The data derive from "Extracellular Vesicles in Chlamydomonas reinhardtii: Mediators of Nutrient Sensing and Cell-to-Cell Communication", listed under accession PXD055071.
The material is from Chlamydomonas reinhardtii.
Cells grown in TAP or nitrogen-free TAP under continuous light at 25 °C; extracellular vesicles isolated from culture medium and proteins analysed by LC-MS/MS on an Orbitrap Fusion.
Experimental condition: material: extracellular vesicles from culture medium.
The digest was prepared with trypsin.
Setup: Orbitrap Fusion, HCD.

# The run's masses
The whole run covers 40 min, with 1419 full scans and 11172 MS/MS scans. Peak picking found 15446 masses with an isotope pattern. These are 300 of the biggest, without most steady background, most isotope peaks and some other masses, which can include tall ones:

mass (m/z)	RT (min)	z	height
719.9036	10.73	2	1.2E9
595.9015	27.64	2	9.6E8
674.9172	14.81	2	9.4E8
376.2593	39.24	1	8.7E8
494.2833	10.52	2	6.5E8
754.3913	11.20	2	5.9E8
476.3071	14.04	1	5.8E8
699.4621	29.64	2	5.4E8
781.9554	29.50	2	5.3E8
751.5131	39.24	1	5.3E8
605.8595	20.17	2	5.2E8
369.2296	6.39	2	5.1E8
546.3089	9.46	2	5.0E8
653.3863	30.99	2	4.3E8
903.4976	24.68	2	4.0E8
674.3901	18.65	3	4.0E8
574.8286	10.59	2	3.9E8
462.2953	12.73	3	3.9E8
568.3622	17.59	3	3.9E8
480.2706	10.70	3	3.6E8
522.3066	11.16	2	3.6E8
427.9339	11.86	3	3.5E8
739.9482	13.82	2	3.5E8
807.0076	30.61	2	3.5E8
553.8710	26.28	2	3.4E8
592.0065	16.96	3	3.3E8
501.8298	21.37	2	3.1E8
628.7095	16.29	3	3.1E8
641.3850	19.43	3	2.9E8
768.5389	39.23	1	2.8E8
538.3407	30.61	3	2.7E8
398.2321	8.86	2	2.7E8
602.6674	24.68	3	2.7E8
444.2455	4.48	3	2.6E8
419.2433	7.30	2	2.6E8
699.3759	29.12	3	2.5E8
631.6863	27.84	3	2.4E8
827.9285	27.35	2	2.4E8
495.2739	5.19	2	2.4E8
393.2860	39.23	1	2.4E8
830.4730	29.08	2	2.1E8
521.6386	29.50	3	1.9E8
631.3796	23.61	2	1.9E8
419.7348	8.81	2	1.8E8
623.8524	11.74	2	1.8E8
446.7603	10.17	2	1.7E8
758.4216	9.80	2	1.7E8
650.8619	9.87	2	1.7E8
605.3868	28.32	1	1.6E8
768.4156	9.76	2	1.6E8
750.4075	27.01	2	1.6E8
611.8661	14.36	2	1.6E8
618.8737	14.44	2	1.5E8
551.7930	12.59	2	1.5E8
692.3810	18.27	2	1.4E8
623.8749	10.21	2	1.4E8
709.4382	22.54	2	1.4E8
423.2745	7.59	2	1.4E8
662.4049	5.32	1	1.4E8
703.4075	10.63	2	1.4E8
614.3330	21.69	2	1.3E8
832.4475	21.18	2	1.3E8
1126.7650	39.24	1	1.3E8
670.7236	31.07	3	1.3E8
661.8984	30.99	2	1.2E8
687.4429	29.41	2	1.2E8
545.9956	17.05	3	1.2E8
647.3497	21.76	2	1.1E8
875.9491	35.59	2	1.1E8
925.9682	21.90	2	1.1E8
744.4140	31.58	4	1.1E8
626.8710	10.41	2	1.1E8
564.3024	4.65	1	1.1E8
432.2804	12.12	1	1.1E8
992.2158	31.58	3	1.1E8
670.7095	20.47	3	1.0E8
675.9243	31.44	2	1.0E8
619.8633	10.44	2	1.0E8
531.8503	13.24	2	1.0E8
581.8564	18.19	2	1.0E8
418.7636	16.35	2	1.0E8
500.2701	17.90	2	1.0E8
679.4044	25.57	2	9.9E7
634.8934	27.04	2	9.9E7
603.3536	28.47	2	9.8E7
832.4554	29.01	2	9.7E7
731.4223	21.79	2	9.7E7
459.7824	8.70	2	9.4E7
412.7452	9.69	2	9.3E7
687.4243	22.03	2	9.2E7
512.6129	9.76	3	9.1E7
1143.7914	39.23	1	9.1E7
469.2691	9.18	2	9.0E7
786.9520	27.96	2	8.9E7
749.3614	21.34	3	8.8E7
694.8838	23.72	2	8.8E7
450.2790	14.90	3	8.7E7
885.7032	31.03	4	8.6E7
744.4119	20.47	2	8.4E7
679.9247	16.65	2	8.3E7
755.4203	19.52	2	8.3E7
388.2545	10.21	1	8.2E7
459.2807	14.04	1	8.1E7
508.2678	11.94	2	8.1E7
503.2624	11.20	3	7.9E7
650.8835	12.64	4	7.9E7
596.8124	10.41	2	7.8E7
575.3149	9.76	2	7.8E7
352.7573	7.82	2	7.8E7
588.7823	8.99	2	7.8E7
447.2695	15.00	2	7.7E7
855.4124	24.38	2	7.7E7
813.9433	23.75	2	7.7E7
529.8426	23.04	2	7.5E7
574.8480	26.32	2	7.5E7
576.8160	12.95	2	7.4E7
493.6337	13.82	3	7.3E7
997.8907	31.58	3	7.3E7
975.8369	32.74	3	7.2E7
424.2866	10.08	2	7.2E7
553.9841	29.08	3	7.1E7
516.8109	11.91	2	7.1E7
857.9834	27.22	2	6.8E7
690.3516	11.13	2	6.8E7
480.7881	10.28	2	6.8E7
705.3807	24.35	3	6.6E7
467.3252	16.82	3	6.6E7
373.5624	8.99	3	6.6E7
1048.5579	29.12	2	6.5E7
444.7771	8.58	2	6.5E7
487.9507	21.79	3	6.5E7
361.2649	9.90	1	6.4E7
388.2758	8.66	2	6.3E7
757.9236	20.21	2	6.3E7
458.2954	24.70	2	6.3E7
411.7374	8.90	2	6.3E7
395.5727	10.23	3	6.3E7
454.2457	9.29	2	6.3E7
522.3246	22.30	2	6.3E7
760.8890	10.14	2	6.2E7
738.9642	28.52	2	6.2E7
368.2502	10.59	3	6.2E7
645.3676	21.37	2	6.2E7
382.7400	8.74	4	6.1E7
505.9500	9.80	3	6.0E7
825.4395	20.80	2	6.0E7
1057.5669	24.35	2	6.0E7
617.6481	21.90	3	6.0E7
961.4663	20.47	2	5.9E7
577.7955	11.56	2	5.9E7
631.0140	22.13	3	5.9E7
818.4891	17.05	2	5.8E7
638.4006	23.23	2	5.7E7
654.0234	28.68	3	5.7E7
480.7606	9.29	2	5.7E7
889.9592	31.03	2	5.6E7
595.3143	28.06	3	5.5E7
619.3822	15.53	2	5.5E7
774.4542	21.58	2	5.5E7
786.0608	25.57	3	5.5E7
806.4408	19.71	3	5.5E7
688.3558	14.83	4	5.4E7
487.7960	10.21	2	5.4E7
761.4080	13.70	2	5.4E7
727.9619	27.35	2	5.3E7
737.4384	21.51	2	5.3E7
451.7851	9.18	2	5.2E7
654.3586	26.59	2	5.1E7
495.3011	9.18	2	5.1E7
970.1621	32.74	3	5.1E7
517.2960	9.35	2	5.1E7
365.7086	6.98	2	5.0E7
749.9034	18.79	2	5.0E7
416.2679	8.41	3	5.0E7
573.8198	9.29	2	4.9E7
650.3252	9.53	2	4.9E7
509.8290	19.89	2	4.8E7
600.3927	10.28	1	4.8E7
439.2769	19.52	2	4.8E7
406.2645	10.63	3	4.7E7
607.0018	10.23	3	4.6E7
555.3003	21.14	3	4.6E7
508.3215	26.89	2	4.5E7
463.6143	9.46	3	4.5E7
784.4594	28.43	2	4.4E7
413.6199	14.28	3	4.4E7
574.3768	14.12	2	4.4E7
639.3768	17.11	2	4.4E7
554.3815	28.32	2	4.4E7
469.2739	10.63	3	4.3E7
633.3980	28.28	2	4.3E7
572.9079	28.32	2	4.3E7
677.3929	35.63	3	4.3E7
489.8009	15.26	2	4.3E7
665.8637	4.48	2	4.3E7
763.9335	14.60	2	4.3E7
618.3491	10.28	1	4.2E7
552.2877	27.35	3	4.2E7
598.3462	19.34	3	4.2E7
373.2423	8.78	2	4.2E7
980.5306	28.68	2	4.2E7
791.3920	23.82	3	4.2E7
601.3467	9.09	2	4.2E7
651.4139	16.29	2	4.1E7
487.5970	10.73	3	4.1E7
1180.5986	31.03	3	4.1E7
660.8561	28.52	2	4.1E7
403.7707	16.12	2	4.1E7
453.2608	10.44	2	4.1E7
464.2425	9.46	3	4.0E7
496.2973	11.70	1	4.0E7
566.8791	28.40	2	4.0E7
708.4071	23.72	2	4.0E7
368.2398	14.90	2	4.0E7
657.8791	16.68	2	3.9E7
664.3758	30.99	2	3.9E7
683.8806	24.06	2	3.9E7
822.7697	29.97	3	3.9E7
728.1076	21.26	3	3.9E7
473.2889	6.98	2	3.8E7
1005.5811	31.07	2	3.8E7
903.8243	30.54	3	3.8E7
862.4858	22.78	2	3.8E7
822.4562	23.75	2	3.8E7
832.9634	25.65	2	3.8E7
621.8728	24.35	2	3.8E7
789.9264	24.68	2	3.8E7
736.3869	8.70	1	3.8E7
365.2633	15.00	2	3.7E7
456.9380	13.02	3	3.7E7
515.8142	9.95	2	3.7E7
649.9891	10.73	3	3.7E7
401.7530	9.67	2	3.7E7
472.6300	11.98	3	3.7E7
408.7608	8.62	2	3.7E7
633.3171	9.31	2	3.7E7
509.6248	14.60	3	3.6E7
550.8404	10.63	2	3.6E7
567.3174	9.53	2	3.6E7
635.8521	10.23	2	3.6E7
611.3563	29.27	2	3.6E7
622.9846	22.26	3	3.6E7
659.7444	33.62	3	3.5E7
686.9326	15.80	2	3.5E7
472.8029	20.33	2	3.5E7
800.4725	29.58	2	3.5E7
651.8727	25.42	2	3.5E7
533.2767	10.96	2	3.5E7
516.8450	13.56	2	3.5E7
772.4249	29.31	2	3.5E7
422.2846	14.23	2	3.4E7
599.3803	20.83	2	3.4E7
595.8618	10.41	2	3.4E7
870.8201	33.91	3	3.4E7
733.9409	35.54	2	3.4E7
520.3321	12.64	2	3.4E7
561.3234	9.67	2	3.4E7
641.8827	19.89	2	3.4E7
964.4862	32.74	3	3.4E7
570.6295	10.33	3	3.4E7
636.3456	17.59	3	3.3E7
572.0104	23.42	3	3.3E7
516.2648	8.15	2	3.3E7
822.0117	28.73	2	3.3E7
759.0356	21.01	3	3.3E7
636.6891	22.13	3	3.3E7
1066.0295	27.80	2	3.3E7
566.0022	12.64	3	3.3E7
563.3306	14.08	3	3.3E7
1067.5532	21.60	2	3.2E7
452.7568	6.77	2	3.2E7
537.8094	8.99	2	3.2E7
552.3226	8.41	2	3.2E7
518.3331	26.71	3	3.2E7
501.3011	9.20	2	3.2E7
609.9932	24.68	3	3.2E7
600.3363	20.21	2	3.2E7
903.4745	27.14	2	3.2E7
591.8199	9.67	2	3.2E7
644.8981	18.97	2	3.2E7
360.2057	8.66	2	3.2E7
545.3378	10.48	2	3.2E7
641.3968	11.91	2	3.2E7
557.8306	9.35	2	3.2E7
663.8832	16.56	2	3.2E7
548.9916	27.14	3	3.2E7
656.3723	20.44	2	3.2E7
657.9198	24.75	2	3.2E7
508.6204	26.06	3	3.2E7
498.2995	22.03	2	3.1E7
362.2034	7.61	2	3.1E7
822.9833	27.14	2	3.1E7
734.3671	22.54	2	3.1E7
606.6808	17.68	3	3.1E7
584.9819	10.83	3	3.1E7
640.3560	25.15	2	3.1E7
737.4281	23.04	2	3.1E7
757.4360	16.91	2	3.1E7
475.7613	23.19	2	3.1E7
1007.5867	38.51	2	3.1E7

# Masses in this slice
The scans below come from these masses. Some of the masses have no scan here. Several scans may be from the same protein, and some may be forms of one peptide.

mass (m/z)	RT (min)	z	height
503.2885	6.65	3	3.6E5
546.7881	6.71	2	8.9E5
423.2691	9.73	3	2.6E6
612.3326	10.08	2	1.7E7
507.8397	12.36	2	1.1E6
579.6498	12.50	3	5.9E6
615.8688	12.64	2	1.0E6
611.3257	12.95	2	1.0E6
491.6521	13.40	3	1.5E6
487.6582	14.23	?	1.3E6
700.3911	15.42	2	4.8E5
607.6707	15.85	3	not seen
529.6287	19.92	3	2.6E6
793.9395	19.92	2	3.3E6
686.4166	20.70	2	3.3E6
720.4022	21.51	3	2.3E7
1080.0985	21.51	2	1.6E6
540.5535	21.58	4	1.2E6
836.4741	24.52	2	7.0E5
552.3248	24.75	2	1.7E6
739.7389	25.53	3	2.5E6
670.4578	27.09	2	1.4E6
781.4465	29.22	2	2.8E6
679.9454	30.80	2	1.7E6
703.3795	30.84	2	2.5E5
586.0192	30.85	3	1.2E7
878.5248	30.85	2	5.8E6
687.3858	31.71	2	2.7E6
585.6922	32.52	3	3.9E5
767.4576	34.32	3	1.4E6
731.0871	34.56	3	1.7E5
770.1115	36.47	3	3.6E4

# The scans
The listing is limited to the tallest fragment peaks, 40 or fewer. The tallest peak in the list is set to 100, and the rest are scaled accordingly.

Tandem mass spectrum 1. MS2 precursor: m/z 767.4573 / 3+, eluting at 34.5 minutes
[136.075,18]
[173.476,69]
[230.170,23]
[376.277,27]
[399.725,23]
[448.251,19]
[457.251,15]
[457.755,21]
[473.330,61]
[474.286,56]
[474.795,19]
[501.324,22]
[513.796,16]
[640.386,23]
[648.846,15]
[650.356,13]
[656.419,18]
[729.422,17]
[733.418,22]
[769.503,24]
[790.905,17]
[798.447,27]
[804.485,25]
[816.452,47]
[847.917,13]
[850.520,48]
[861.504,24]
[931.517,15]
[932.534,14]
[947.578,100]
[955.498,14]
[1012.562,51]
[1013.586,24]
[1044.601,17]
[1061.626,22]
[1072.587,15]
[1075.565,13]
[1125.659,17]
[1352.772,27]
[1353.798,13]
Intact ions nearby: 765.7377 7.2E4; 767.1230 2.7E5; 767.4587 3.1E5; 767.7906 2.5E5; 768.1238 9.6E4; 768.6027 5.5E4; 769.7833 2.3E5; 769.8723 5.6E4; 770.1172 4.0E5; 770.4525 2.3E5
Plausible peptides:
#1 [TMT6plex]-VTAPMSPVLLNPPLTYK[TMT6plex] isolated at M+1 | 0.99
Peak labels:
947.578 y6
473.330 a3
474.286 y6++
1012.562 b8
850.520 y5
816.452 b6
798.447 b6-H2O
1352.772 b11
376.277 y1
230.170 cleaved tag
640.386 y3
501.324 b3
1061.626 y7
136.075 Y immonium
1125.659 b9
729.422 b5
1044.601 y7-NH3

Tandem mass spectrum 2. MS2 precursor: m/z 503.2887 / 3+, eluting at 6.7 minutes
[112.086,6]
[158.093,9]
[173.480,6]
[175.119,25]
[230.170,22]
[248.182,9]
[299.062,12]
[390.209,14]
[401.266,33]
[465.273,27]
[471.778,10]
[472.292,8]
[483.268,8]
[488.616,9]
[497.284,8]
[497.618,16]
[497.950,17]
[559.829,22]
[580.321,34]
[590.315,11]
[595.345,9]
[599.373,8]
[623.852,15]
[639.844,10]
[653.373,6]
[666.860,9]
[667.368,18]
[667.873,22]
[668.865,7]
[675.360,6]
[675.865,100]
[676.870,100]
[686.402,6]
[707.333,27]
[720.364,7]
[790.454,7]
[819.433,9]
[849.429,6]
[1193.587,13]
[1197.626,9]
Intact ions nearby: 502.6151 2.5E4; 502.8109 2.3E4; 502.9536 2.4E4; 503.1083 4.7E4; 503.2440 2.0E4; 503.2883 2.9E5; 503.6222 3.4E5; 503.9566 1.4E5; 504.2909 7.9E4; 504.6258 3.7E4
Plausible peptides:
#1 [TMT6plex]-VK[TMT6plex]DSTEAGSR | 0.99
Peak labels:
401.266 b3++
707.333 y7
175.119 y1
559.829 b6++
667.873 b9++ isotope
230.170 cleaved tag
667.368 b9++
497.950 precursor-NH3+++ isotope
497.618 precursor-NH3+++
623.852 b8++
390.209 y4
590.315 y9++
158.093 y1-NH3
595.345 b7++
497.284 precursor-H2O+++
112.086 R-NH3 immonium

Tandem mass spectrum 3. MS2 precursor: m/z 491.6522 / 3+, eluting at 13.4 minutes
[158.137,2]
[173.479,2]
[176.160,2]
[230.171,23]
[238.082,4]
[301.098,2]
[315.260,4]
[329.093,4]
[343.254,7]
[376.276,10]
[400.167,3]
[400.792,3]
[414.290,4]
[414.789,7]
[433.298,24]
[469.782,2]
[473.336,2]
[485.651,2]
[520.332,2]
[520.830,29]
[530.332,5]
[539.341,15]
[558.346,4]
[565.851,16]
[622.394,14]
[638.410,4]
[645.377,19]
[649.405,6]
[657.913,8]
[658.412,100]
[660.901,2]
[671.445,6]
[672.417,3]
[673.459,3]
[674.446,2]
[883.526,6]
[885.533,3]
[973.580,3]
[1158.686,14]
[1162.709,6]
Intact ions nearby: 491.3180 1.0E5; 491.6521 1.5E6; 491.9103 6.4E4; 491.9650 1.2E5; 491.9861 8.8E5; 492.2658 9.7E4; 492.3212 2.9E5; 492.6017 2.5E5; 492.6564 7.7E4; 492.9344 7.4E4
Plausible peptides:
#1 [TMT6plex]-LAGK[TMT6plex]PDGK[TMT6plex] | 0.99
Peak labels:
520.830 b6++
433.298 y2
230.171 cleaved tag
645.377 y4
565.851 y7++
376.276 y1
343.254 b1
414.789 b4++
530.332 y6++
315.260 a1
414.290 b2
485.651 precursor-H2O+++

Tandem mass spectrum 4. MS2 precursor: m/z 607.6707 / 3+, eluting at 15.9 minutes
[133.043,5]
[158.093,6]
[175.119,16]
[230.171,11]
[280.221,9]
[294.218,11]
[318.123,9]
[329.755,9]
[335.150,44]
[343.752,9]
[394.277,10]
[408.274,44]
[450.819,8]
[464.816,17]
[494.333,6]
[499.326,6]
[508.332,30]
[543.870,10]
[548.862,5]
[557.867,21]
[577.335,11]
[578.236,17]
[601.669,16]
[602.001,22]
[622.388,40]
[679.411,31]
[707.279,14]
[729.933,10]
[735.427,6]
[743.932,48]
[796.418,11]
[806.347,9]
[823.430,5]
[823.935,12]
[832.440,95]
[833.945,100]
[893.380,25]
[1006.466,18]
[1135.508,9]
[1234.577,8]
Plausible peptides:
#1 [TMT6plex]-K[TMT6plex]VELSVENEC[Carbamidomethyl]R | 0.99
Peak labels:
743.932 b9++
335.150 y2
408.274 b3++
622.388 b7++
679.411 b8++
508.332 b5++
893.380 y7
602.001 precursor-NH3+++
557.867 b6++
1006.466 y8
578.236 y4
464.816 b4++
175.119 y1
601.669 precursor-H2O+++
707.279 y5
230.171 cleaved tag
294.218 b1++
1135.508 y9
806.347 y6
343.752 b2++
318.123 y2-NH3
1234.577 y10
158.093 y1-NH3
499.326 b5-H2O++
548.862 b6-H2O++
133.043 C(cam) immonium

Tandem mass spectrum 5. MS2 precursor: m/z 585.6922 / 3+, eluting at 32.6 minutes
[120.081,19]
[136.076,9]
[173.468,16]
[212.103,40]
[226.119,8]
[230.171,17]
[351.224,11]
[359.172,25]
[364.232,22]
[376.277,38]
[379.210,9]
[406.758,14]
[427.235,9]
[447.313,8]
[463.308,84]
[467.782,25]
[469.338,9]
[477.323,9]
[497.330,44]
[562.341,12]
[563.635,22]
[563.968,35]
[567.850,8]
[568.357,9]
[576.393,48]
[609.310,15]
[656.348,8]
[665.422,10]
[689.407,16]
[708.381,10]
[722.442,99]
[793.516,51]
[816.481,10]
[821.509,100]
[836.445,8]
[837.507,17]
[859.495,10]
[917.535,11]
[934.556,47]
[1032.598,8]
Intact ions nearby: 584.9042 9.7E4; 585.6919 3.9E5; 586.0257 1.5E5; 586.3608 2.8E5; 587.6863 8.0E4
Plausible peptides:
#1 [TMT6plex]-GPIPAGVPNFLSK[TMT6plex] | 0.99
Peak labels:
821.509 b7
722.442 b6
463.308 y2
793.516 a7
576.393 y3
934.556 y6
497.330 b3
212.103 internal-PN
376.277 y1
359.172 internal-PNF
467.782 y6++
120.081 F immonium
230.171 cleaved tag
837.507 y5
917.535 y6-NH3
665.422 b5
469.338 a3
226.119 internal-PAG
1032.598 b9

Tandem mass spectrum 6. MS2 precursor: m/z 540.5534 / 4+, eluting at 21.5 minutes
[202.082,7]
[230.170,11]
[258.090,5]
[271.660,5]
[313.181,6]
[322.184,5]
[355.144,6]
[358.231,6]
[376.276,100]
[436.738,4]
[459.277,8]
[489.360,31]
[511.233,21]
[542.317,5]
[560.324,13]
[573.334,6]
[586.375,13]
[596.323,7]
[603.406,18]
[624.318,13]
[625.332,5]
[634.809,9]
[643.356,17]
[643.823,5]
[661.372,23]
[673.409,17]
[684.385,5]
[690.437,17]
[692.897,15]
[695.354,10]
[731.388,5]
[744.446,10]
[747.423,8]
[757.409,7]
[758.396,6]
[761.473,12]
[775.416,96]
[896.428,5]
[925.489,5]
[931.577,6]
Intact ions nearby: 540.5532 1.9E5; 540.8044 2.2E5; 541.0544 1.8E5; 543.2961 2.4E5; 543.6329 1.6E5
Plausible peptides:
#1 [TMT6plex]-QTTTNPPC[Carbamidomethyl]VGIASNIK[TMT6plex] | 0.99
Peak labels:
376.276 y1
775.416 b5
489.360 y2
661.372 b4
511.233 internal-PPC[Carbamidomethyl]VG
603.406 y3
673.409 y4-NH3
643.356 b4-H2O
690.437 y4
692.897 y11++
560.324 b3
624.318 internal-PPC[Carbamidomethyl]VGI
586.375 y3-NH3
761.473 y5
230.170 cleaved tag
744.446 y5-NH3
459.277 b2
747.423 a5
757.409 b5-H2O
202.082 internal-SN
355.144 internal-PPC[Carbamidomethyl]
358.231 b1
758.396 b5-NH3
931.577 y7
542.317 b3-H2O
258.090 internal-PC[Carbamidomethyl]
684.385 y11-NH3++

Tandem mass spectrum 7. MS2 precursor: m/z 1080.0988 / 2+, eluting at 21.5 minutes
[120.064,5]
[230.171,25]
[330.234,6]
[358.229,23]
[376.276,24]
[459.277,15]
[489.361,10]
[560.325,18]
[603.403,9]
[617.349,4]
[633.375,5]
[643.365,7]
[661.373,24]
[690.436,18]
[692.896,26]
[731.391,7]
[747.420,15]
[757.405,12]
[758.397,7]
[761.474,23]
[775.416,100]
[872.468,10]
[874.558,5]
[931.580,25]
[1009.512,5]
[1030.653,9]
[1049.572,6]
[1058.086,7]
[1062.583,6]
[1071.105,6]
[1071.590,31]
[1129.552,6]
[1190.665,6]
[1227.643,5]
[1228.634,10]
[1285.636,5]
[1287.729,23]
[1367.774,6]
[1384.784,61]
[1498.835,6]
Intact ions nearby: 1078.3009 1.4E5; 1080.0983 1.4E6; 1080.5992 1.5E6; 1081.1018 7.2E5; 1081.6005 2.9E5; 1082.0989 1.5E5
Same neutral mass as scan 6, in a different charge state and at about the same time. Recurring here: scan 6's b5, y1, y2, y3, y4, y5, y7 and y11++.
Plausible peptides:
#1 [TMT6plex]-QTTTNPPC[Carbamidomethyl]VGIASNIK[TMT6plex] | 0.99
Peak labels:
775.416 b5
1384.784 y11
1071.590 precursor-NH3++
692.896 y11++
931.580 y7
230.171 cleaved tag
661.373 b4
376.276 y1
1287.729 y10
761.474 y5
358.229 b1
690.436 y4
560.325 b3
747.420 a5
459.277 b2
757.405 b5-H2O
489.361 y2
872.468 b6
1030.653 y8
603.403 y3
643.365 b4-H2O
330.234 a1
1498.835 y12
1129.552 b8
874.558 y6
633.375 a4
1285.636 b10

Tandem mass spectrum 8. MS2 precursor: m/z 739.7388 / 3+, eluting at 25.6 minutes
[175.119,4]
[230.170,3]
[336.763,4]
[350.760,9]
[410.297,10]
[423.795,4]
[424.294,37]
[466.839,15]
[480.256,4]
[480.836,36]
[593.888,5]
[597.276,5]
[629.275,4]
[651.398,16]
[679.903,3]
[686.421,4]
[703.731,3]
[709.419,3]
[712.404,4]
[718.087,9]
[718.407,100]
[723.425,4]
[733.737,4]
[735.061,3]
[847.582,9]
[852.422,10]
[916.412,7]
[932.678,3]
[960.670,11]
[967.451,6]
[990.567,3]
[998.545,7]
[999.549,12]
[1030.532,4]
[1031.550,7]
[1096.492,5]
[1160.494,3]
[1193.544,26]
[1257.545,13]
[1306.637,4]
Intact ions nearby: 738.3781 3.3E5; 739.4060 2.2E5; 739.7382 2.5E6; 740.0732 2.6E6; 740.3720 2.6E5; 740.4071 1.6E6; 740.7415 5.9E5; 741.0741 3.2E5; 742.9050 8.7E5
Plausible peptides:
#1 [TMT6plex]-K[TMT6plex]LFLPEDGSTTM[Oxidation]TFR | 0.99
Peak labels:
718.407 precursor-CH4SO+++
424.294 b3++
480.836 b4++
1193.544 y11-CH4SO
651.398 b7++
1257.545 y11
960.670 b4
852.422 y8-CH4SO
847.582 b3
350.760 b2++
916.412 y8
967.451 y9-CH4SO
597.276 y11-CH4SO++
1096.492 y10-CH4SO
593.888 b6++
629.275 y11++
733.737 precursor-H2O+++
175.119 y1
723.425 b9++
1306.637 y12-CH4SO
230.170 cleaved tag
1160.494 y10
932.678 a4
679.903 b8++

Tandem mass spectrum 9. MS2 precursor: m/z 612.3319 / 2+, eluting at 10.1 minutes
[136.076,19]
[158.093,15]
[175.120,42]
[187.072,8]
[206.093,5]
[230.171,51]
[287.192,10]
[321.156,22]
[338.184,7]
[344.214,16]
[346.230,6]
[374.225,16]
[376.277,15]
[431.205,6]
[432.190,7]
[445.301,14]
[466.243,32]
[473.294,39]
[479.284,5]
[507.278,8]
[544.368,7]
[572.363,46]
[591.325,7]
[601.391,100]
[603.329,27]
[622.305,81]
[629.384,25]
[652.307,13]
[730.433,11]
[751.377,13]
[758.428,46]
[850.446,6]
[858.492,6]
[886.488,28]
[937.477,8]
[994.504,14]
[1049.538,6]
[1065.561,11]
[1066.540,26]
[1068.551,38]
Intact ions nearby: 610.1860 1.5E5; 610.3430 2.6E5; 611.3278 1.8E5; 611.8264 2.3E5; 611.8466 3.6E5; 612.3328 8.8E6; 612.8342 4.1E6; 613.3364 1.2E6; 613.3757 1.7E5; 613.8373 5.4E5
Plausible peptides:
#1 [TMT6plex]-GSVVGEQYR | 0.99
Peak labels:
601.391 a5
230.171 cleaved tag
758.428 b6
572.363 b4
175.120 y1
473.294 b3
466.243 y3
886.488 b7
603.329 precursor-H2O++
629.384 b5
321.156 y2-NH3
136.076 Y immonium
374.225 b2
158.093 y1-NH3
445.301 a3
652.307 y5
751.377 y6
730.433 a6
287.192 b1
187.072 internal-GE
937.477 y8
338.184 y2
544.368 a4
850.446 y7
346.230 a2
858.492 a7

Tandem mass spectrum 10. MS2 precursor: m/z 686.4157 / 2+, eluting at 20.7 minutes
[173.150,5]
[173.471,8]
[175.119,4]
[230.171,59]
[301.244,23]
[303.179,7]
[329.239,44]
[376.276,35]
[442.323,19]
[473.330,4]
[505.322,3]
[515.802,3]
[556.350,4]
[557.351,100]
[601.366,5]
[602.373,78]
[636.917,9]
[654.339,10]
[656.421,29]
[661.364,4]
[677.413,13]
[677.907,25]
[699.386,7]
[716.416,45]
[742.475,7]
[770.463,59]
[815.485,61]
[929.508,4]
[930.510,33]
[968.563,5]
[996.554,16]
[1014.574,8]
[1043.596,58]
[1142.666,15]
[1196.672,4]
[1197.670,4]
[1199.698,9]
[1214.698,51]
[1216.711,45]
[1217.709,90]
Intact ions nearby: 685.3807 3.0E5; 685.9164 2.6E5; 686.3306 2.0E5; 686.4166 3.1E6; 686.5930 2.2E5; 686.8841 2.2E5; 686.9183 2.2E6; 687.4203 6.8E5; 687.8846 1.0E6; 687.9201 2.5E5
Plausible peptides:
#1 [TMT6plex]-VLDVNPEK[TMT6plex] | 0.99
Peak labels:
557.351 b3
602.373 y3
815.485 y5
770.463 b5
230.171 cleaved tag
1043.596 y7
716.416 y4
329.239 b1
376.276 y1
930.510 y6
656.421 b4
677.907 precursor-NH3++
301.244 a1
442.323 b2
996.554 b7
677.413 precursor-H2O++
699.386 y4-NH3
968.563 a7
505.322 y2

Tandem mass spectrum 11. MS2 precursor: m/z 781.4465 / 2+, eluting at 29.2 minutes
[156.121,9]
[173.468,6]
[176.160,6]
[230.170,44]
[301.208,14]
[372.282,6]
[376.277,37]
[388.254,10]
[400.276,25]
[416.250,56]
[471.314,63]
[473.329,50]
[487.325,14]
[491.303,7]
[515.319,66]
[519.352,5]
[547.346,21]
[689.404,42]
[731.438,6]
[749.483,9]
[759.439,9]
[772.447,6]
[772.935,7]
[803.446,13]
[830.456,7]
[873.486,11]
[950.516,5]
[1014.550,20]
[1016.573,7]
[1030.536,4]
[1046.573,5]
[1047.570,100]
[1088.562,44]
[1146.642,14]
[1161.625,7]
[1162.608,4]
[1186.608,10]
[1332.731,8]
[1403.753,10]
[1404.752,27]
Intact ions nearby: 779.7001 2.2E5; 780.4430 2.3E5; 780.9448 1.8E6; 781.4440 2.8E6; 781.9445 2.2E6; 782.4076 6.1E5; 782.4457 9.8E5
Plausible peptides:
#1 [TMT6plex]-WVPFNPTDK[TMT6plex] | 0.99
Peak labels:
1047.570 y7
515.319 b2
416.250 b1
230.170 cleaved tag
689.404 y4
376.277 y1
487.325 a2
1146.642 y8
803.446 y5
873.486 b5
1186.608 b8
388.254 a1
759.439 b4
491.303 y2
772.935 precursor-NH3++
950.516 y6
1030.536 y7-NH3

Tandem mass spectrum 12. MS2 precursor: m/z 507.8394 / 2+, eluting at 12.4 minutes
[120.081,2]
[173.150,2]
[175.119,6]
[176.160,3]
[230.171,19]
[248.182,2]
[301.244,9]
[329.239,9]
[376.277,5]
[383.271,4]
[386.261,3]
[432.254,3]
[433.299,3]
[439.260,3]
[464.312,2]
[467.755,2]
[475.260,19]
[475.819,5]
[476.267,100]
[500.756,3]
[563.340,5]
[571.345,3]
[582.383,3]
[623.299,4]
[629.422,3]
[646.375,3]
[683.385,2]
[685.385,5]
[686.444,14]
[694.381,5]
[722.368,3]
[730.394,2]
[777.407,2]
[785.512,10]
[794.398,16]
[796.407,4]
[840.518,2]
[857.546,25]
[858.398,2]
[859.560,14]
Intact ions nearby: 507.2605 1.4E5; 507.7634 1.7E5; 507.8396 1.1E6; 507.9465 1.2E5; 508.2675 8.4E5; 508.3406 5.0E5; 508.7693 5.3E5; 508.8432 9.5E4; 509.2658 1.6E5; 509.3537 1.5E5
Plausible peptides: not identified

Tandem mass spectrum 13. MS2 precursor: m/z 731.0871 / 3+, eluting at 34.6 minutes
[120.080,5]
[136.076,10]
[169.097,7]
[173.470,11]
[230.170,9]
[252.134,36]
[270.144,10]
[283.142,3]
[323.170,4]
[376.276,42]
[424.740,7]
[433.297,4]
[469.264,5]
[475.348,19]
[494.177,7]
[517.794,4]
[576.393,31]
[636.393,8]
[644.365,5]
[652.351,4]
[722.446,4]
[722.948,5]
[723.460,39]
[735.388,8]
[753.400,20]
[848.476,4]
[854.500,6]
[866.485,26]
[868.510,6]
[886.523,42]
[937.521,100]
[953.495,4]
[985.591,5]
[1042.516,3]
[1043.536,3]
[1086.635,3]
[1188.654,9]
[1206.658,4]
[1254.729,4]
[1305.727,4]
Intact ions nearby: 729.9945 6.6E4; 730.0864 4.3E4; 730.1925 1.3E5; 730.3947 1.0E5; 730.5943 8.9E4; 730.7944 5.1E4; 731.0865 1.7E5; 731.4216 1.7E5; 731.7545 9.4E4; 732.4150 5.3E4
Plausible peptides:
#1 [TMT6plex]-FSTSTLAPATVYFTVK[TMT6plex] | 0.99
Peak labels:
937.521 b7
376.276 y1
886.523 y5
723.460 y4
252.134 internal-PAT-H2O
576.393 y3
866.485 b6
753.400 b5
475.348 y2
136.076 Y immonium
270.144 internal-PAT
1188.654 b10-H2O
230.170 cleaved tag
735.388 b5-H2O
169.097 internal-AP
868.510 y5-H2O
120.080 F immonium
985.591 y6
848.476 b6-H2O
1206.658 b10
1254.729 y9
652.351 b4
1305.727 b11
1086.635 y7

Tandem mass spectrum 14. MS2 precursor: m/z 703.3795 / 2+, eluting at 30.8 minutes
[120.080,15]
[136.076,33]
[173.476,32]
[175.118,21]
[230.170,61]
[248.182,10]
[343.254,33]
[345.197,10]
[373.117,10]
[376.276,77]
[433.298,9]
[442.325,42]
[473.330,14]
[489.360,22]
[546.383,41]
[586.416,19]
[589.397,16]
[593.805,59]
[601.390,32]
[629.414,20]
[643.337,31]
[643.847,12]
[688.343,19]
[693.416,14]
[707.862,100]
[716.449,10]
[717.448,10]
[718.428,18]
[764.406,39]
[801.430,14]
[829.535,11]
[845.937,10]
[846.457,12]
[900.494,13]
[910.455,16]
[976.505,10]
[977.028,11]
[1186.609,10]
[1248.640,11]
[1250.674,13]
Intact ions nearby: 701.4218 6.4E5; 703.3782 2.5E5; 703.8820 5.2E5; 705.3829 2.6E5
Plausible peptides:
#1 [TMT6plex]-DVEDLVLW[Dioxidation]R | 0.40
#2 something unlisted | 0.60
Peak labels:
230.170 cleaved tag
175.118 y1
688.343 b4
718.428 y5
801.430 b5
900.494 b6
345.197 b1

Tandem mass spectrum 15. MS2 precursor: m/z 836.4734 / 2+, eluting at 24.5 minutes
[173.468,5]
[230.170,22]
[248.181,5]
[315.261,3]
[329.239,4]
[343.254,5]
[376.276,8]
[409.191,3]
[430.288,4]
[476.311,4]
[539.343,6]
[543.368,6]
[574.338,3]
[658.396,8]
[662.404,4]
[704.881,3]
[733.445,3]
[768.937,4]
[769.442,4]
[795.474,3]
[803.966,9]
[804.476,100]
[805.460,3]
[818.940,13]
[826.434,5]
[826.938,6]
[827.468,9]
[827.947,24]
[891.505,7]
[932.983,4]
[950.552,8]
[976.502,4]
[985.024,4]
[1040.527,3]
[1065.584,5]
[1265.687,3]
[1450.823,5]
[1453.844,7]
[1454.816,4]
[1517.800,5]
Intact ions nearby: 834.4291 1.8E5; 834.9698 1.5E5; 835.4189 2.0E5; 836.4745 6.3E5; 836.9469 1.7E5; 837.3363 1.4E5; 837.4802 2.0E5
Plausible peptides:
#1 [TMT6plex]-LSIDM[Oxidation]NTIYK[TMT6plex] | 0.99
Peak labels:
804.476 precursor-CH4SO++
230.170 cleaved tag
827.468 precursor-H2O++
376.276 y1
950.552 y6-CH4SO
658.396 b4
543.368 b3
539.343 y2
1065.584 y7-CH4SO
343.254 b1
430.288 b2
315.261 a1
1265.687 y9-CH4SO

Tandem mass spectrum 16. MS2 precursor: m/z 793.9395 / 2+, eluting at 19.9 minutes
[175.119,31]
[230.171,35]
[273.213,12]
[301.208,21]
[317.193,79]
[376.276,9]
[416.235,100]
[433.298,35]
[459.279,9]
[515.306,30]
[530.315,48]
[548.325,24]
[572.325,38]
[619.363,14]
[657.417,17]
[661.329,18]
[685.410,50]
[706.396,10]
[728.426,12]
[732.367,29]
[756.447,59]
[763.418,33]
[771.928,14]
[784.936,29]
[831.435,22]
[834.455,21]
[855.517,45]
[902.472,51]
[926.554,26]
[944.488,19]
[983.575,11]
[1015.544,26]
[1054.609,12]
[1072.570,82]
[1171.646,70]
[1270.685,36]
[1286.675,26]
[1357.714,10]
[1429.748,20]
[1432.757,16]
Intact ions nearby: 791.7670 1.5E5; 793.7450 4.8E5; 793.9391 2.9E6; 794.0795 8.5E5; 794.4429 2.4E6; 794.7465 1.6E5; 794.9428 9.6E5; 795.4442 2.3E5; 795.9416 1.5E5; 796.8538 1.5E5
Plausible peptides:
#1 [TMT6plex]-ADVGIAVAGATDAAR | 0.99
Peak labels:
416.235 b2
1072.570 y12
317.193 y3
1171.646 y13
756.447 b6
902.472 y10
685.410 b5
855.517 b7
572.325 b4
1270.685 b12
230.171 cleaved tag
175.119 y1
515.306 b3
784.936 precursor-H2O++
732.367 y8
926.554 b8
1286.675 y14
831.435 y9
301.208 b1
661.329 y7
657.417 a5
273.213 a1
1054.609 b10
983.575 b9

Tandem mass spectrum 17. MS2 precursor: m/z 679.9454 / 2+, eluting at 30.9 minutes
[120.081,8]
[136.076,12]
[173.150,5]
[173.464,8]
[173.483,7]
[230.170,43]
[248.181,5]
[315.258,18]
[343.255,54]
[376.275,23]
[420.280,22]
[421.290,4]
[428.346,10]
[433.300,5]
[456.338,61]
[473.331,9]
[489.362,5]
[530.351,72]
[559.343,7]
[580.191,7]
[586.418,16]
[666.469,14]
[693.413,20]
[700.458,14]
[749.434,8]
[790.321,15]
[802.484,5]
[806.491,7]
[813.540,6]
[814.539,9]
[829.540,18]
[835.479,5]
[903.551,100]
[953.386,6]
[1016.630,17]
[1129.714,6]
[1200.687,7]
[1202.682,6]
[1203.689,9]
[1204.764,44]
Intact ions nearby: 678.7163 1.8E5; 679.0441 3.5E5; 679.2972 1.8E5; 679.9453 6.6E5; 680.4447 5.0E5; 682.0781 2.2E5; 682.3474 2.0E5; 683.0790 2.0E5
Plausible peptides:
#1 [TMT6plex]-LLPLYPGK[TMT6plex] | 0.99
Peak labels:
903.551 y6
530.351 y3
456.338 b2
343.255 b1
230.170 cleaved tag
376.275 y1
693.413 y4
829.540 b5
315.258 a1
1016.630 y7
666.469 b4
136.076 Y immonium
428.346 a2
806.491 y5
433.300 y2

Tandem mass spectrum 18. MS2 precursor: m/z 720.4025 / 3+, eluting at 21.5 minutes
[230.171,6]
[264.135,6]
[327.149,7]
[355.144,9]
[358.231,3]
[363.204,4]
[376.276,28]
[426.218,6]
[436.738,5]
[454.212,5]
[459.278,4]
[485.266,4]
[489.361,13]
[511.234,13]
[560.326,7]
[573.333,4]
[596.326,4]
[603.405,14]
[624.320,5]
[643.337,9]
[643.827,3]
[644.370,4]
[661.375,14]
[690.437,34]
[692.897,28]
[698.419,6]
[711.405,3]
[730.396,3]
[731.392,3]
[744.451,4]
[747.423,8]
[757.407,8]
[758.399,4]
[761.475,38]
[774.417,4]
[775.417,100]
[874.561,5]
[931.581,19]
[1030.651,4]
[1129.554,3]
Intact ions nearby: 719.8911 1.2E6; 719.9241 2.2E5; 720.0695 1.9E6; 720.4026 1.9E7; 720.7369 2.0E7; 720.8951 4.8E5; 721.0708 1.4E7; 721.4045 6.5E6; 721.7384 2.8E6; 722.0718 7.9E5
Same neutral mass as scan 6, in a different charge state and at about the same time. Recurring here: scan 6's b5, y1, y2, y3, y4, y5, y7 and y11++.
Plausible peptides:
#1 [TMT6plex]-QTTTNPPC[Carbamidomethyl]VGIASNIK[TMT6plex] | 0.99
Peak labels:
775.417 b5
761.475 y5
690.437 y4
376.276 y1
692.897 y11++
931.581 y7
661.375 b4
603.405 y3
489.361 y2
511.234 internal-PPC[Carbamidomethyl]VG
355.144 internal-PPC[Carbamidomethyl]
747.423 a5
757.407 b5-H2O
560.326 b3
230.171 cleaved tag
454.212 internal-PPC[Carbamidomethyl]V
874.561 y6
624.320 internal-PPC[Carbamidomethyl]VGI
1030.651 y8
459.278 b2
644.370 y10++
744.451 y5-NH3
1129.554 b8
358.231 b1

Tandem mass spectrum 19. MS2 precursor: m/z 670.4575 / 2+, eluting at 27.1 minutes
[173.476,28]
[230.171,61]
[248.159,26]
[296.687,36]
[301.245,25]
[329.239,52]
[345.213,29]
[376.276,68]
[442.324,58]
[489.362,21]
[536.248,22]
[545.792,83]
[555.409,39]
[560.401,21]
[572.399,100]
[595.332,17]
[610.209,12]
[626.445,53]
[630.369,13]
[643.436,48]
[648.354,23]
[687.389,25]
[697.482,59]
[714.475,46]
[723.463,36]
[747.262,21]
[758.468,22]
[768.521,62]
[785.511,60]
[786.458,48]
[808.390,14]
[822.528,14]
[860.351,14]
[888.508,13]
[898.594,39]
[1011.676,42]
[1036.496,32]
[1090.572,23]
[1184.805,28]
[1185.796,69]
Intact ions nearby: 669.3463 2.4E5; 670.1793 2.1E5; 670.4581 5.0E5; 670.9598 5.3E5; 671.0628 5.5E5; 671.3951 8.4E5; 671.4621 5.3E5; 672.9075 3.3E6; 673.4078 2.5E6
Plausible peptides:
#1 [TMT6plex]-VLLAAAPVK[TMT6plex] | 0.99
Peak labels:
572.399 y3
376.276 y1
768.521 b6
230.171 cleaved tag
785.511 y6
697.482 b5
442.324 b2
626.445 b4
329.239 b1
643.436 y4
714.475 y5
1011.676 y8
898.594 y7
555.409 b3
301.245 a1

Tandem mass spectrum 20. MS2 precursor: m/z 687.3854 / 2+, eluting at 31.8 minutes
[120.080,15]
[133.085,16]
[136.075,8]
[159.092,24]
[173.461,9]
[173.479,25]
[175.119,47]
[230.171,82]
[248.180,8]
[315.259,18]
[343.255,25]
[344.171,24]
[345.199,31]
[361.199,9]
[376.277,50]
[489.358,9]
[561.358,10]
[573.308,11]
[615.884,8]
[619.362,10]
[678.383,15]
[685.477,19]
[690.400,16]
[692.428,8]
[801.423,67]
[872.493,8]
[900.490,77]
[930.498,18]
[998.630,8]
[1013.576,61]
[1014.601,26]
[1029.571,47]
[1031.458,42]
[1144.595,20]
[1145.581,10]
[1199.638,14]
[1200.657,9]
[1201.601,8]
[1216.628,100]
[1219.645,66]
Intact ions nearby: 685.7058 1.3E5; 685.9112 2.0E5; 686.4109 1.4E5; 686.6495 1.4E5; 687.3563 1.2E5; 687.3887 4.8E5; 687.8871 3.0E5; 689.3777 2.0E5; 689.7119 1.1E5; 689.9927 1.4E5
Plausible peptides:
#1 [TMT6plex]-DVEDLVLWR | 0.99
Peak labels:
230.171 cleaved tag
900.490 b6
801.423 b5
1013.576 b7
175.119 y1
1029.571 y8
345.199 b1
344.171 y2-NH3
159.092 W immonium
930.498 y7
678.383 precursor-H2O++
1199.638 b8
573.308 b3
361.199 y2
872.493 a6

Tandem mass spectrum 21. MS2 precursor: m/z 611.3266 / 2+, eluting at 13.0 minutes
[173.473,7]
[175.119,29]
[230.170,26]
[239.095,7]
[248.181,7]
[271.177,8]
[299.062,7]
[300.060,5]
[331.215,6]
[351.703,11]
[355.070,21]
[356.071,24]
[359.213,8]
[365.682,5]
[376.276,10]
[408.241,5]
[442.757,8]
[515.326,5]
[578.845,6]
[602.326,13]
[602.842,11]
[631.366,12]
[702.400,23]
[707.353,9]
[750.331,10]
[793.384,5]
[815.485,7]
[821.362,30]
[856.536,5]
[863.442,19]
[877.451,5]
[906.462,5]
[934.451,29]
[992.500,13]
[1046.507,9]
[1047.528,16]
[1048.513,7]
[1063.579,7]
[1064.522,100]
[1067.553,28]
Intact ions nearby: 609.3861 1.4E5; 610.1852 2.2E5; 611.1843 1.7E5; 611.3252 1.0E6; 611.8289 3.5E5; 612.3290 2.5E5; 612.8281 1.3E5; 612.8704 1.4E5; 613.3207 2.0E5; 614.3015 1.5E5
Plausible peptides:
#1 [TMT6plex]-EGSSC[Carbamidomethyl]ALLR | 0.99
Peak labels:
821.362 b6
934.451 b7
175.119 y1
230.170 cleaved tag
863.442 y8
1047.528 b8
602.326 precursor-H2O++
750.331 b5
359.213 b1
271.177 y2-NH3
331.215 a1
906.462 a7

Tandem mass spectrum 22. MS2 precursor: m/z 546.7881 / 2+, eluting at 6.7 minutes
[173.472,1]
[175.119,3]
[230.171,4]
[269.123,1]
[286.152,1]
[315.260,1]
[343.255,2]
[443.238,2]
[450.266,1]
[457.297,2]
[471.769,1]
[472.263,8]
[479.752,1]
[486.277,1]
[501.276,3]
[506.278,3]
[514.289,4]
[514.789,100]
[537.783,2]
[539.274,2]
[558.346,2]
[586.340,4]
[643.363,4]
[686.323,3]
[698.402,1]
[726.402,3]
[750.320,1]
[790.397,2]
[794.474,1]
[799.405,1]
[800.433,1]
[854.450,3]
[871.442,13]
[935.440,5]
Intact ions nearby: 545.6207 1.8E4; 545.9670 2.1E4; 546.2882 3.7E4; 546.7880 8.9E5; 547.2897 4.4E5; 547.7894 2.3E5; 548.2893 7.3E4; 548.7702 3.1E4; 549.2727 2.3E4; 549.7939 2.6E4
Plausible peptides:
#1 [TMT6plex]-LNEGM[Oxidation]QR | 0.90
Peak labels:
514.789 precursor-CH4SO++
643.363 b4
586.340 b3
230.171 cleaved tag
726.402 b5-CH4SO
175.119 y1
686.323 y6-CH4SO
443.238 y4-CH4SO
537.783 precursor-H2O++
558.346 a3
790.397 b5
343.255 b1
457.297 b2
750.320 y6
286.152 y2-NH3
315.260 a1

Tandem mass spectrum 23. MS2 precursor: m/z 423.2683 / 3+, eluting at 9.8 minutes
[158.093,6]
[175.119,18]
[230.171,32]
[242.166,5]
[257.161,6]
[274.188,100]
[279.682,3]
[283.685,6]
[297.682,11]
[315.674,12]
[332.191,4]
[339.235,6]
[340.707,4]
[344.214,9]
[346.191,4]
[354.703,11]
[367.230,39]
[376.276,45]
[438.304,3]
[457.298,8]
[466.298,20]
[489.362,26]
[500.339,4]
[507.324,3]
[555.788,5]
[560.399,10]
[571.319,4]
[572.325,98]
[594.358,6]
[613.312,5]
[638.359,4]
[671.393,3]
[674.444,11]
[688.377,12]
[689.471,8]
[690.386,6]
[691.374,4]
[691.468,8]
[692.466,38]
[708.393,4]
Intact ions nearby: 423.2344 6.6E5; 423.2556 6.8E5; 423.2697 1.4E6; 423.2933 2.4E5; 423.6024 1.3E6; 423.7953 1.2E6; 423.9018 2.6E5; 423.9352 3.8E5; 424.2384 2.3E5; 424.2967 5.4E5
Plausible peptides:
#1 [TMT6plex]-HVQNALK[TMT6plex] | 0.99
Peak labels:
376.276 y1
367.230 b1
230.171 cleaved tag
489.362 y2
466.298 b2
297.682 b3++
674.444 y4
354.703 b4++
560.399 y3
339.235 a1
690.386 b4-H2O
594.358 b3
691.374 b4-NH3
346.191 b4-NH3++
708.393 b4
438.304 a2

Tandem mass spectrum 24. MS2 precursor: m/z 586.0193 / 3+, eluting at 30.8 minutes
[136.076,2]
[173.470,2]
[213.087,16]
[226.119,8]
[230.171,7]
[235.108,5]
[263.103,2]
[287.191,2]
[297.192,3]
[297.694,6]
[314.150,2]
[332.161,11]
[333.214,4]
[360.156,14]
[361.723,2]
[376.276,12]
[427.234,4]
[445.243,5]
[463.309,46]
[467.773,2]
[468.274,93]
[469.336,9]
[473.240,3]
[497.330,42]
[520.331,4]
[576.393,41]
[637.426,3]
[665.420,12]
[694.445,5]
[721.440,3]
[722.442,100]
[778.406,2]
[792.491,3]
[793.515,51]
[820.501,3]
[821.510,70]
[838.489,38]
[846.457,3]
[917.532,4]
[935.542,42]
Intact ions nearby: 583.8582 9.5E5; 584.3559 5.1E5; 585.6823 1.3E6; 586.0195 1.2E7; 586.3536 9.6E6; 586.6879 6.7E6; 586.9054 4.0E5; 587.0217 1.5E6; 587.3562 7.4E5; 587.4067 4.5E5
Relative to scan 5, the neutral mass is about 0.98 Da heavier. Recurring here: scan 5's b3, b5, b6, b7, y1, y2 and y3. Moved by the same mass, divided by the ion's charge: that scan's y5 to 838.489, y6 to 935.542, y6++ to 468.274.
Plausible peptides:
#1 [TMT6plex]-GPIPAGVPN[Deamidated]FLSK[TMT6plex] | 0.95
Peak labels:
722.442 b6
468.274 y6++
821.510 b7
793.515 a7
463.309 y2
935.542 y6
497.330 b3
576.393 y3
838.489 y5
213.087 internal-PN[Deamidated]
360.156 internal-PN[Deamidated]F
665.420 b5
376.276 y1
469.336 a3
226.119 internal-PAG
230.171 cleaved tag
694.445 a6
235.108 internal-N[Deamidated]F-CO
917.532 y6-H2O
473.240 internal-PN[Deamidated]FL
637.426 a5
263.103 internal-N[Deamidated]F
287.191 b1

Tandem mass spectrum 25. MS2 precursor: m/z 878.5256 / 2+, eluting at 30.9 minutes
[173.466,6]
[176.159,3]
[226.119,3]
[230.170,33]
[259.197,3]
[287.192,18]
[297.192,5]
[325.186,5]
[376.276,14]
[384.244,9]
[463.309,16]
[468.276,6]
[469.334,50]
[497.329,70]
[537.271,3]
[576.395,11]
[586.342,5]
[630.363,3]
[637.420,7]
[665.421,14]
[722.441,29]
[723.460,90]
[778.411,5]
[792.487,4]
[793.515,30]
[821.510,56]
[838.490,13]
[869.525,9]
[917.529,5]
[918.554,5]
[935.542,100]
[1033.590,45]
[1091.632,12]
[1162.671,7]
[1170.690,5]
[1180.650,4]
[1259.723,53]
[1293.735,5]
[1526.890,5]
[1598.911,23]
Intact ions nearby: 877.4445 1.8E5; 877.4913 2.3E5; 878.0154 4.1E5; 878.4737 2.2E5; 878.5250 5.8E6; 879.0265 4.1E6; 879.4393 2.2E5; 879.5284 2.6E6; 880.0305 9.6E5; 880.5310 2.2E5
The same neutral mass as scan 24, at another charge and at about the same time. The peaks in common include that scan's b6, b7, y1, y2, y3, y5, y6 and y6++.
Plausible peptides:
#1 [TMT6plex]-GPIPAGVPN[Deamidated]FLSK[TMT6plex] | 0.99
Peak labels:
935.542 y6
723.460 y4
497.329 b3
821.510 b7
1259.723 y10
469.334 a3
1033.590 b9
230.170 cleaved tag
793.515 a7
722.441 b6
287.192 b1
463.309 y2
665.421 b5
376.276 y1
838.490 y5
1091.632 y8
576.395 y3
384.244 b2
869.525 precursor-H2O++
637.420 a5
1162.671 y9
468.276 y6++
917.529 y6-H2O
325.186 internal-PAGV
918.554 b8
1293.735 b11
1180.650 b10
226.119 internal-PAG
259.197 a1
630.363 y10++
537.271 internal-PAGVPN[Deamidated]

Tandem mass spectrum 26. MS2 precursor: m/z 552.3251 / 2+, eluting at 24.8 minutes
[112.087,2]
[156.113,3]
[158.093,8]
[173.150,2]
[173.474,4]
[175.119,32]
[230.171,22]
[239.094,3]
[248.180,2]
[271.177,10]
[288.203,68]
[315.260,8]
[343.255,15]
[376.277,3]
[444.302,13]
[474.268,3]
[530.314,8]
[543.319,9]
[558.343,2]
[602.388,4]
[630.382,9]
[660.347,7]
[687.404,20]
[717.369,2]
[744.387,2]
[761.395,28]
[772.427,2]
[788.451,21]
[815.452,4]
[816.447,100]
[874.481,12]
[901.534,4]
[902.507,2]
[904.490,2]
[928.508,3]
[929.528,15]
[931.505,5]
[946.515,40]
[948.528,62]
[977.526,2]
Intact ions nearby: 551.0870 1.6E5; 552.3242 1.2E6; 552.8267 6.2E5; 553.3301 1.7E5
Plausible peptides:
#1 [TMT6plex]-LTWGELR | 0.99
Peak labels:
816.447 b5
288.203 y2
175.119 y1
761.395 y6
230.171 cleaved tag
788.451 a5
687.404 b4
929.528 b6
343.255 b1
444.302 b2
271.177 y2-NH3
630.382 b3
543.319 precursor-H2O++
315.260 a1
158.093 y1-NH3
660.347 y5
901.534 a6
602.388 a3
474.268 y4
112.087 R-NH3 immonium

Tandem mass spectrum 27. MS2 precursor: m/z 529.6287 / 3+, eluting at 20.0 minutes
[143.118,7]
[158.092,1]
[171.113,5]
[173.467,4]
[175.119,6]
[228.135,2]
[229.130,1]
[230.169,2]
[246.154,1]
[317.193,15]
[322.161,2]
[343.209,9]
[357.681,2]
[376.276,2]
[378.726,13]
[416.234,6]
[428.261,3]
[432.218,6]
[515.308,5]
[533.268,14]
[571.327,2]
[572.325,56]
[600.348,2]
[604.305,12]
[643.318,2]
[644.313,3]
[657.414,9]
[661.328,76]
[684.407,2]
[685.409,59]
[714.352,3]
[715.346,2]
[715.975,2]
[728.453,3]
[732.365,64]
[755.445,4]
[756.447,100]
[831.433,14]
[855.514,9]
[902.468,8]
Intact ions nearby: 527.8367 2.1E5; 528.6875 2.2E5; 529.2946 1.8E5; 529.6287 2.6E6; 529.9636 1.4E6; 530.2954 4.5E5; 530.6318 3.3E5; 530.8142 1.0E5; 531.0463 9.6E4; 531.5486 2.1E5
The same neutral mass as scan 16, in a different charge state and at about the same time. The peaks in common include scan 16's b6, b7, y1, y3, y7, y8, y9 and y10.
Plausible peptides:
#1 [TMT6plex]-ADVGIAVAGATDAAR | 0.99
Peak labels:
756.447 b6
661.328 y7
732.365 y8
685.409 b5
572.325 b4
317.193 y3
533.268 y5
831.433 y9
604.305 y6
657.414 a5
855.514 b7
902.468 y10
143.118 internal-GI-CO
432.218 y4
175.119 y1
416.234 b2
171.113 internal-GI
515.308 b3
714.352 y8-H2O
728.453 a6
643.318 y7-H2O
322.161 y7-H2O++
230.169 cleaved tag
357.681 y8-H2O++
228.135 internal-VAG
246.154 y2
229.130 y2-NH3
158.092 y1-NH3

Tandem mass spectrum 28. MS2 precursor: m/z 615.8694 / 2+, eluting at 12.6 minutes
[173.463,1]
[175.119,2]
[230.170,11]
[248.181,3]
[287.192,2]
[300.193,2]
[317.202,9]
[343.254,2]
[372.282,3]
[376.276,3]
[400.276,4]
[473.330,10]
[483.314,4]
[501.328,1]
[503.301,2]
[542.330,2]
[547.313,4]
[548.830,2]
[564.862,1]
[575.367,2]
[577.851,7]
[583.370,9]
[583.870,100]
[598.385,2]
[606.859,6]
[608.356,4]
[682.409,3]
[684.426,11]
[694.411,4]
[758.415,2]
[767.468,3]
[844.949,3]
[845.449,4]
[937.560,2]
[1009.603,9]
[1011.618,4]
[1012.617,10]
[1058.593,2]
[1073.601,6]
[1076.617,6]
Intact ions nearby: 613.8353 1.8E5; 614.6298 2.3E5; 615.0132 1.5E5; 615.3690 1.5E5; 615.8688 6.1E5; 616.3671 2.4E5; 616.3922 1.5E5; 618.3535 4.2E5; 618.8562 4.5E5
Plausible peptides:
#1 [TMT6plex]-GLM[Oxidation]PNPK[TMT6plex] | 0.99
Peak labels:
583.870 precursor-CH4SO++
230.170 cleaved tag
684.426 y4
473.330 y2
606.859 precursor-H2O++
400.276 b2
547.313 b3
483.314 b3-CH4SO
694.411 b5-CH4SO
372.282 a2
376.276 y1
767.468 y5-CH4SO
758.415 b5
287.192 b1

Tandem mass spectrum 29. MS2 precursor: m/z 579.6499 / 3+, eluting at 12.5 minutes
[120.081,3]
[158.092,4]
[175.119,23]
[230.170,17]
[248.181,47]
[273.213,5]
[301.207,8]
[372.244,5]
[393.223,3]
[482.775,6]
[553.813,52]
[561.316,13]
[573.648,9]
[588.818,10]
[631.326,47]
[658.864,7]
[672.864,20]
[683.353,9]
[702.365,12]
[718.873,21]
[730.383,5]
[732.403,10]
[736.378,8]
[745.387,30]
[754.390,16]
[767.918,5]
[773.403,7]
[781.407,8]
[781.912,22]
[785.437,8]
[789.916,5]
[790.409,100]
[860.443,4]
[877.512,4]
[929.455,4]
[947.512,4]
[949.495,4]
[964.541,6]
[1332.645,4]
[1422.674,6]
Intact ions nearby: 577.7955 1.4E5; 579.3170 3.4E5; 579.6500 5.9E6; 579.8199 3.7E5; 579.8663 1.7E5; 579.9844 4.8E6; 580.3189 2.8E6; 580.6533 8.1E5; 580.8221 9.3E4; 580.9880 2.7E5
Plausible peptides:
#1 [TMT6plex]-AQGAAPPAAAAVAN[Deamidated]GGGR | 0.20
#2 [TMT6plex]-AAC[Carbamidomethyl]VAALDLYRER | 0.10
#3 something unlisted | 0.70
Different peptides fit this precursor.
Peak labels for the leading candidate:
631.326 y7
175.119 y1
718.873 y17++
230.170 cleaved tag
702.365 y8
573.648 precursor-H2O+++
301.207 b1
773.403 y9
964.541 b9
273.213 a1
947.512 b9-NH3
158.092 y1-NH3

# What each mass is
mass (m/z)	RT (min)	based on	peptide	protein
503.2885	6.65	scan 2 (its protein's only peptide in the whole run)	[TMT6plex]-VK[TMT6plex]DSTEAGSR	Mur ligase central domain-containing protein (A0A2K3D404) (rests on one peptide)
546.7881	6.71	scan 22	[TMT6plex]-LNEGM[Oxidation]QR	PMA2
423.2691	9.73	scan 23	[TMT6plex]-HVQNALK[TMT6plex]	Formate--tetrahydrofolate ligase (A0A2K3CZE0)
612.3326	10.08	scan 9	[TMT6plex]-GSVVGEQYR	Uncharacterized protein (A8JFQ9)
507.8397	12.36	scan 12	no label	-
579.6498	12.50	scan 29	[TMT6plex]-AQGAAPPAAAAVAN[Deamidated]GGGR (only a guess)	SAD1, if the peptide is right
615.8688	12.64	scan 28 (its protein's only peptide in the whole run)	[TMT6plex]-GLM[Oxidation]PNPK[TMT6plex]	Ribosomal protein (A8I8Z4) (rests on one peptide)
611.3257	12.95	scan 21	[TMT6plex]-EGSSC[Carbamidomethyl]ALLR	Pherophorin domain-containing protein (A0A2K3CXE4)
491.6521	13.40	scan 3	[TMT6plex]-LAGK[TMT6plex]PDGK[TMT6plex]	Formate--tetrahydrofolate ligase (A0A2K3CZE0)
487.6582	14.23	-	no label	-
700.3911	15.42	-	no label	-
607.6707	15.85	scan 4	[TMT6plex]-K[TMT6plex]VELSVENEC[Carbamidomethyl]R	Pherophorin domain-containing protein (A0A2K3CXE4)
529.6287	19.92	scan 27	[TMT6plex]-ADVGIAVAGATDAAR	PMA2
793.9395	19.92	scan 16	[TMT6plex]-ADVGIAVAGATDAAR	PMA2
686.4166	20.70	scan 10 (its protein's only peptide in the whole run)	[TMT6plex]-VLDVNPEK[TMT6plex]	fructose-bisphosphatase (A8IKQ0) (rests on one peptide)
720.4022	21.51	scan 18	[TMT6plex]-QTTTNPPC[Carbamidomethyl]VGIASNIK[TMT6plex]	FAS1 domain-containing protein (A0A2K3DDA0)
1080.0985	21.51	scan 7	[TMT6plex]-QTTTNPPC[Carbamidomethyl]VGIASNIK[TMT6plex]	FAS1 domain-containing protein (A0A2K3DDA0)
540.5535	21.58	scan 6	[TMT6plex]-QTTTNPPC[Carbamidomethyl]VGIASNIK[TMT6plex]	FAS1 domain-containing protein (A0A2K3DDA0)
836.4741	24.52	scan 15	[TMT6plex]-LSIDM[Oxidation]NTIYK[TMT6plex]	PMA2
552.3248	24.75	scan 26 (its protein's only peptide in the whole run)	[TMT6plex]-LTWGELR	PhoD-like phosphatase domain-containing protein (A0A2K3E7N7) (rests on one peptide)
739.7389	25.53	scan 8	[TMT6plex]-K[TMT6plex]LFLPEDGSTTM[Oxidation]TFR	Uncharacterized protein (A8JFQ9)
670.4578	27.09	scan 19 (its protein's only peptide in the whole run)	[TMT6plex]-VLLAAAPVK[TMT6plex]	Flagellar associated protein (A0A2K3E0I7) (rests on one peptide)
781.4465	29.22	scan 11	[TMT6plex]-WVPFNPTDK[TMT6plex]	PMA2
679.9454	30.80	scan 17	[TMT6plex]-LLPLYPGK[TMT6plex]	SAD1
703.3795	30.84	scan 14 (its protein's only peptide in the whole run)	[TMT6plex]-DVEDLVLW[Dioxidation]R (only a guess)	Reticulon-like protein (A0A2K3DRI8), if the peptide is right (rests on one peptide)
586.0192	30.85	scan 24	[TMT6plex]-GPIPAGVPN[Deamidated]FLSK[TMT6plex]	FAS1 domain-containing protein (A0A2K3DDA0)
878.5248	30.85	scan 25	[TMT6plex]-GPIPAGVPN[Deamidated]FLSK[TMT6plex]	FAS1 domain-containing protein (A0A2K3DDA0)
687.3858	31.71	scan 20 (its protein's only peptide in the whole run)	[TMT6plex]-DVEDLVLWR	Reticulon-like protein (A0A2K3DRI8) (rests on one peptide)
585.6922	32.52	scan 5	[TMT6plex]-GPIPAGVPNFLSK[TMT6plex]	FAS1 domain-containing protein (A0A2K3DDA0)
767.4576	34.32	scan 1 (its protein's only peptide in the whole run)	[TMT6plex]-VTAPMSPVLLNPPLTYK[TMT6plex] isolated at M+1	CHRD domain-containing protein (A0A2K3D4Y5) (rests on one peptide)
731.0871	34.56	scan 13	[TMT6plex]-FSTSTLAPATVYFTVK[TMT6plex]	Pherophorin domain-containing protein (A0A2K3CXE4)
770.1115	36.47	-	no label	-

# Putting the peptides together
- Scans 3 and 23: 2 peptides of Formate--tetrahydrofolate ligase (CHLRE_13g566000v5, A0A2K3CZE0). These scans cover residues 63-70 and 442-448 of its 637 residues.
- Scans 4, 13 and 21: 3 peptides of Pherophorin domain-containing protein (CHLRE_14g612633v5, A0A2K3CXE4). These scans cover residues 409-424, 10042-10050 and 10566-10576 of its 10698 residues.
- Scans 5, 6, 7, 18, 24 and 25: 2 peptides of FAS1 domain-containing protein (CHLRE_09g394200v5, A0A2K3DDA0). These scans cover residues 1436-1464 of its 1496 residues.
- Scans 8 and 9: 2 peptides of Uncharacterized protein (CHLRE_11g475150v5, A8JFQ9). These scans cover residues 18-26 and 101-115 of its 361 residues.
- Scans 11, 15, 16, 22 and 27: 4 peptides of Plasma membrane ATPase (PMA2, Q93Z22). These scans cover residues 357-366, 415-423, 618-632 and 1056-1062 of its 1081 residues.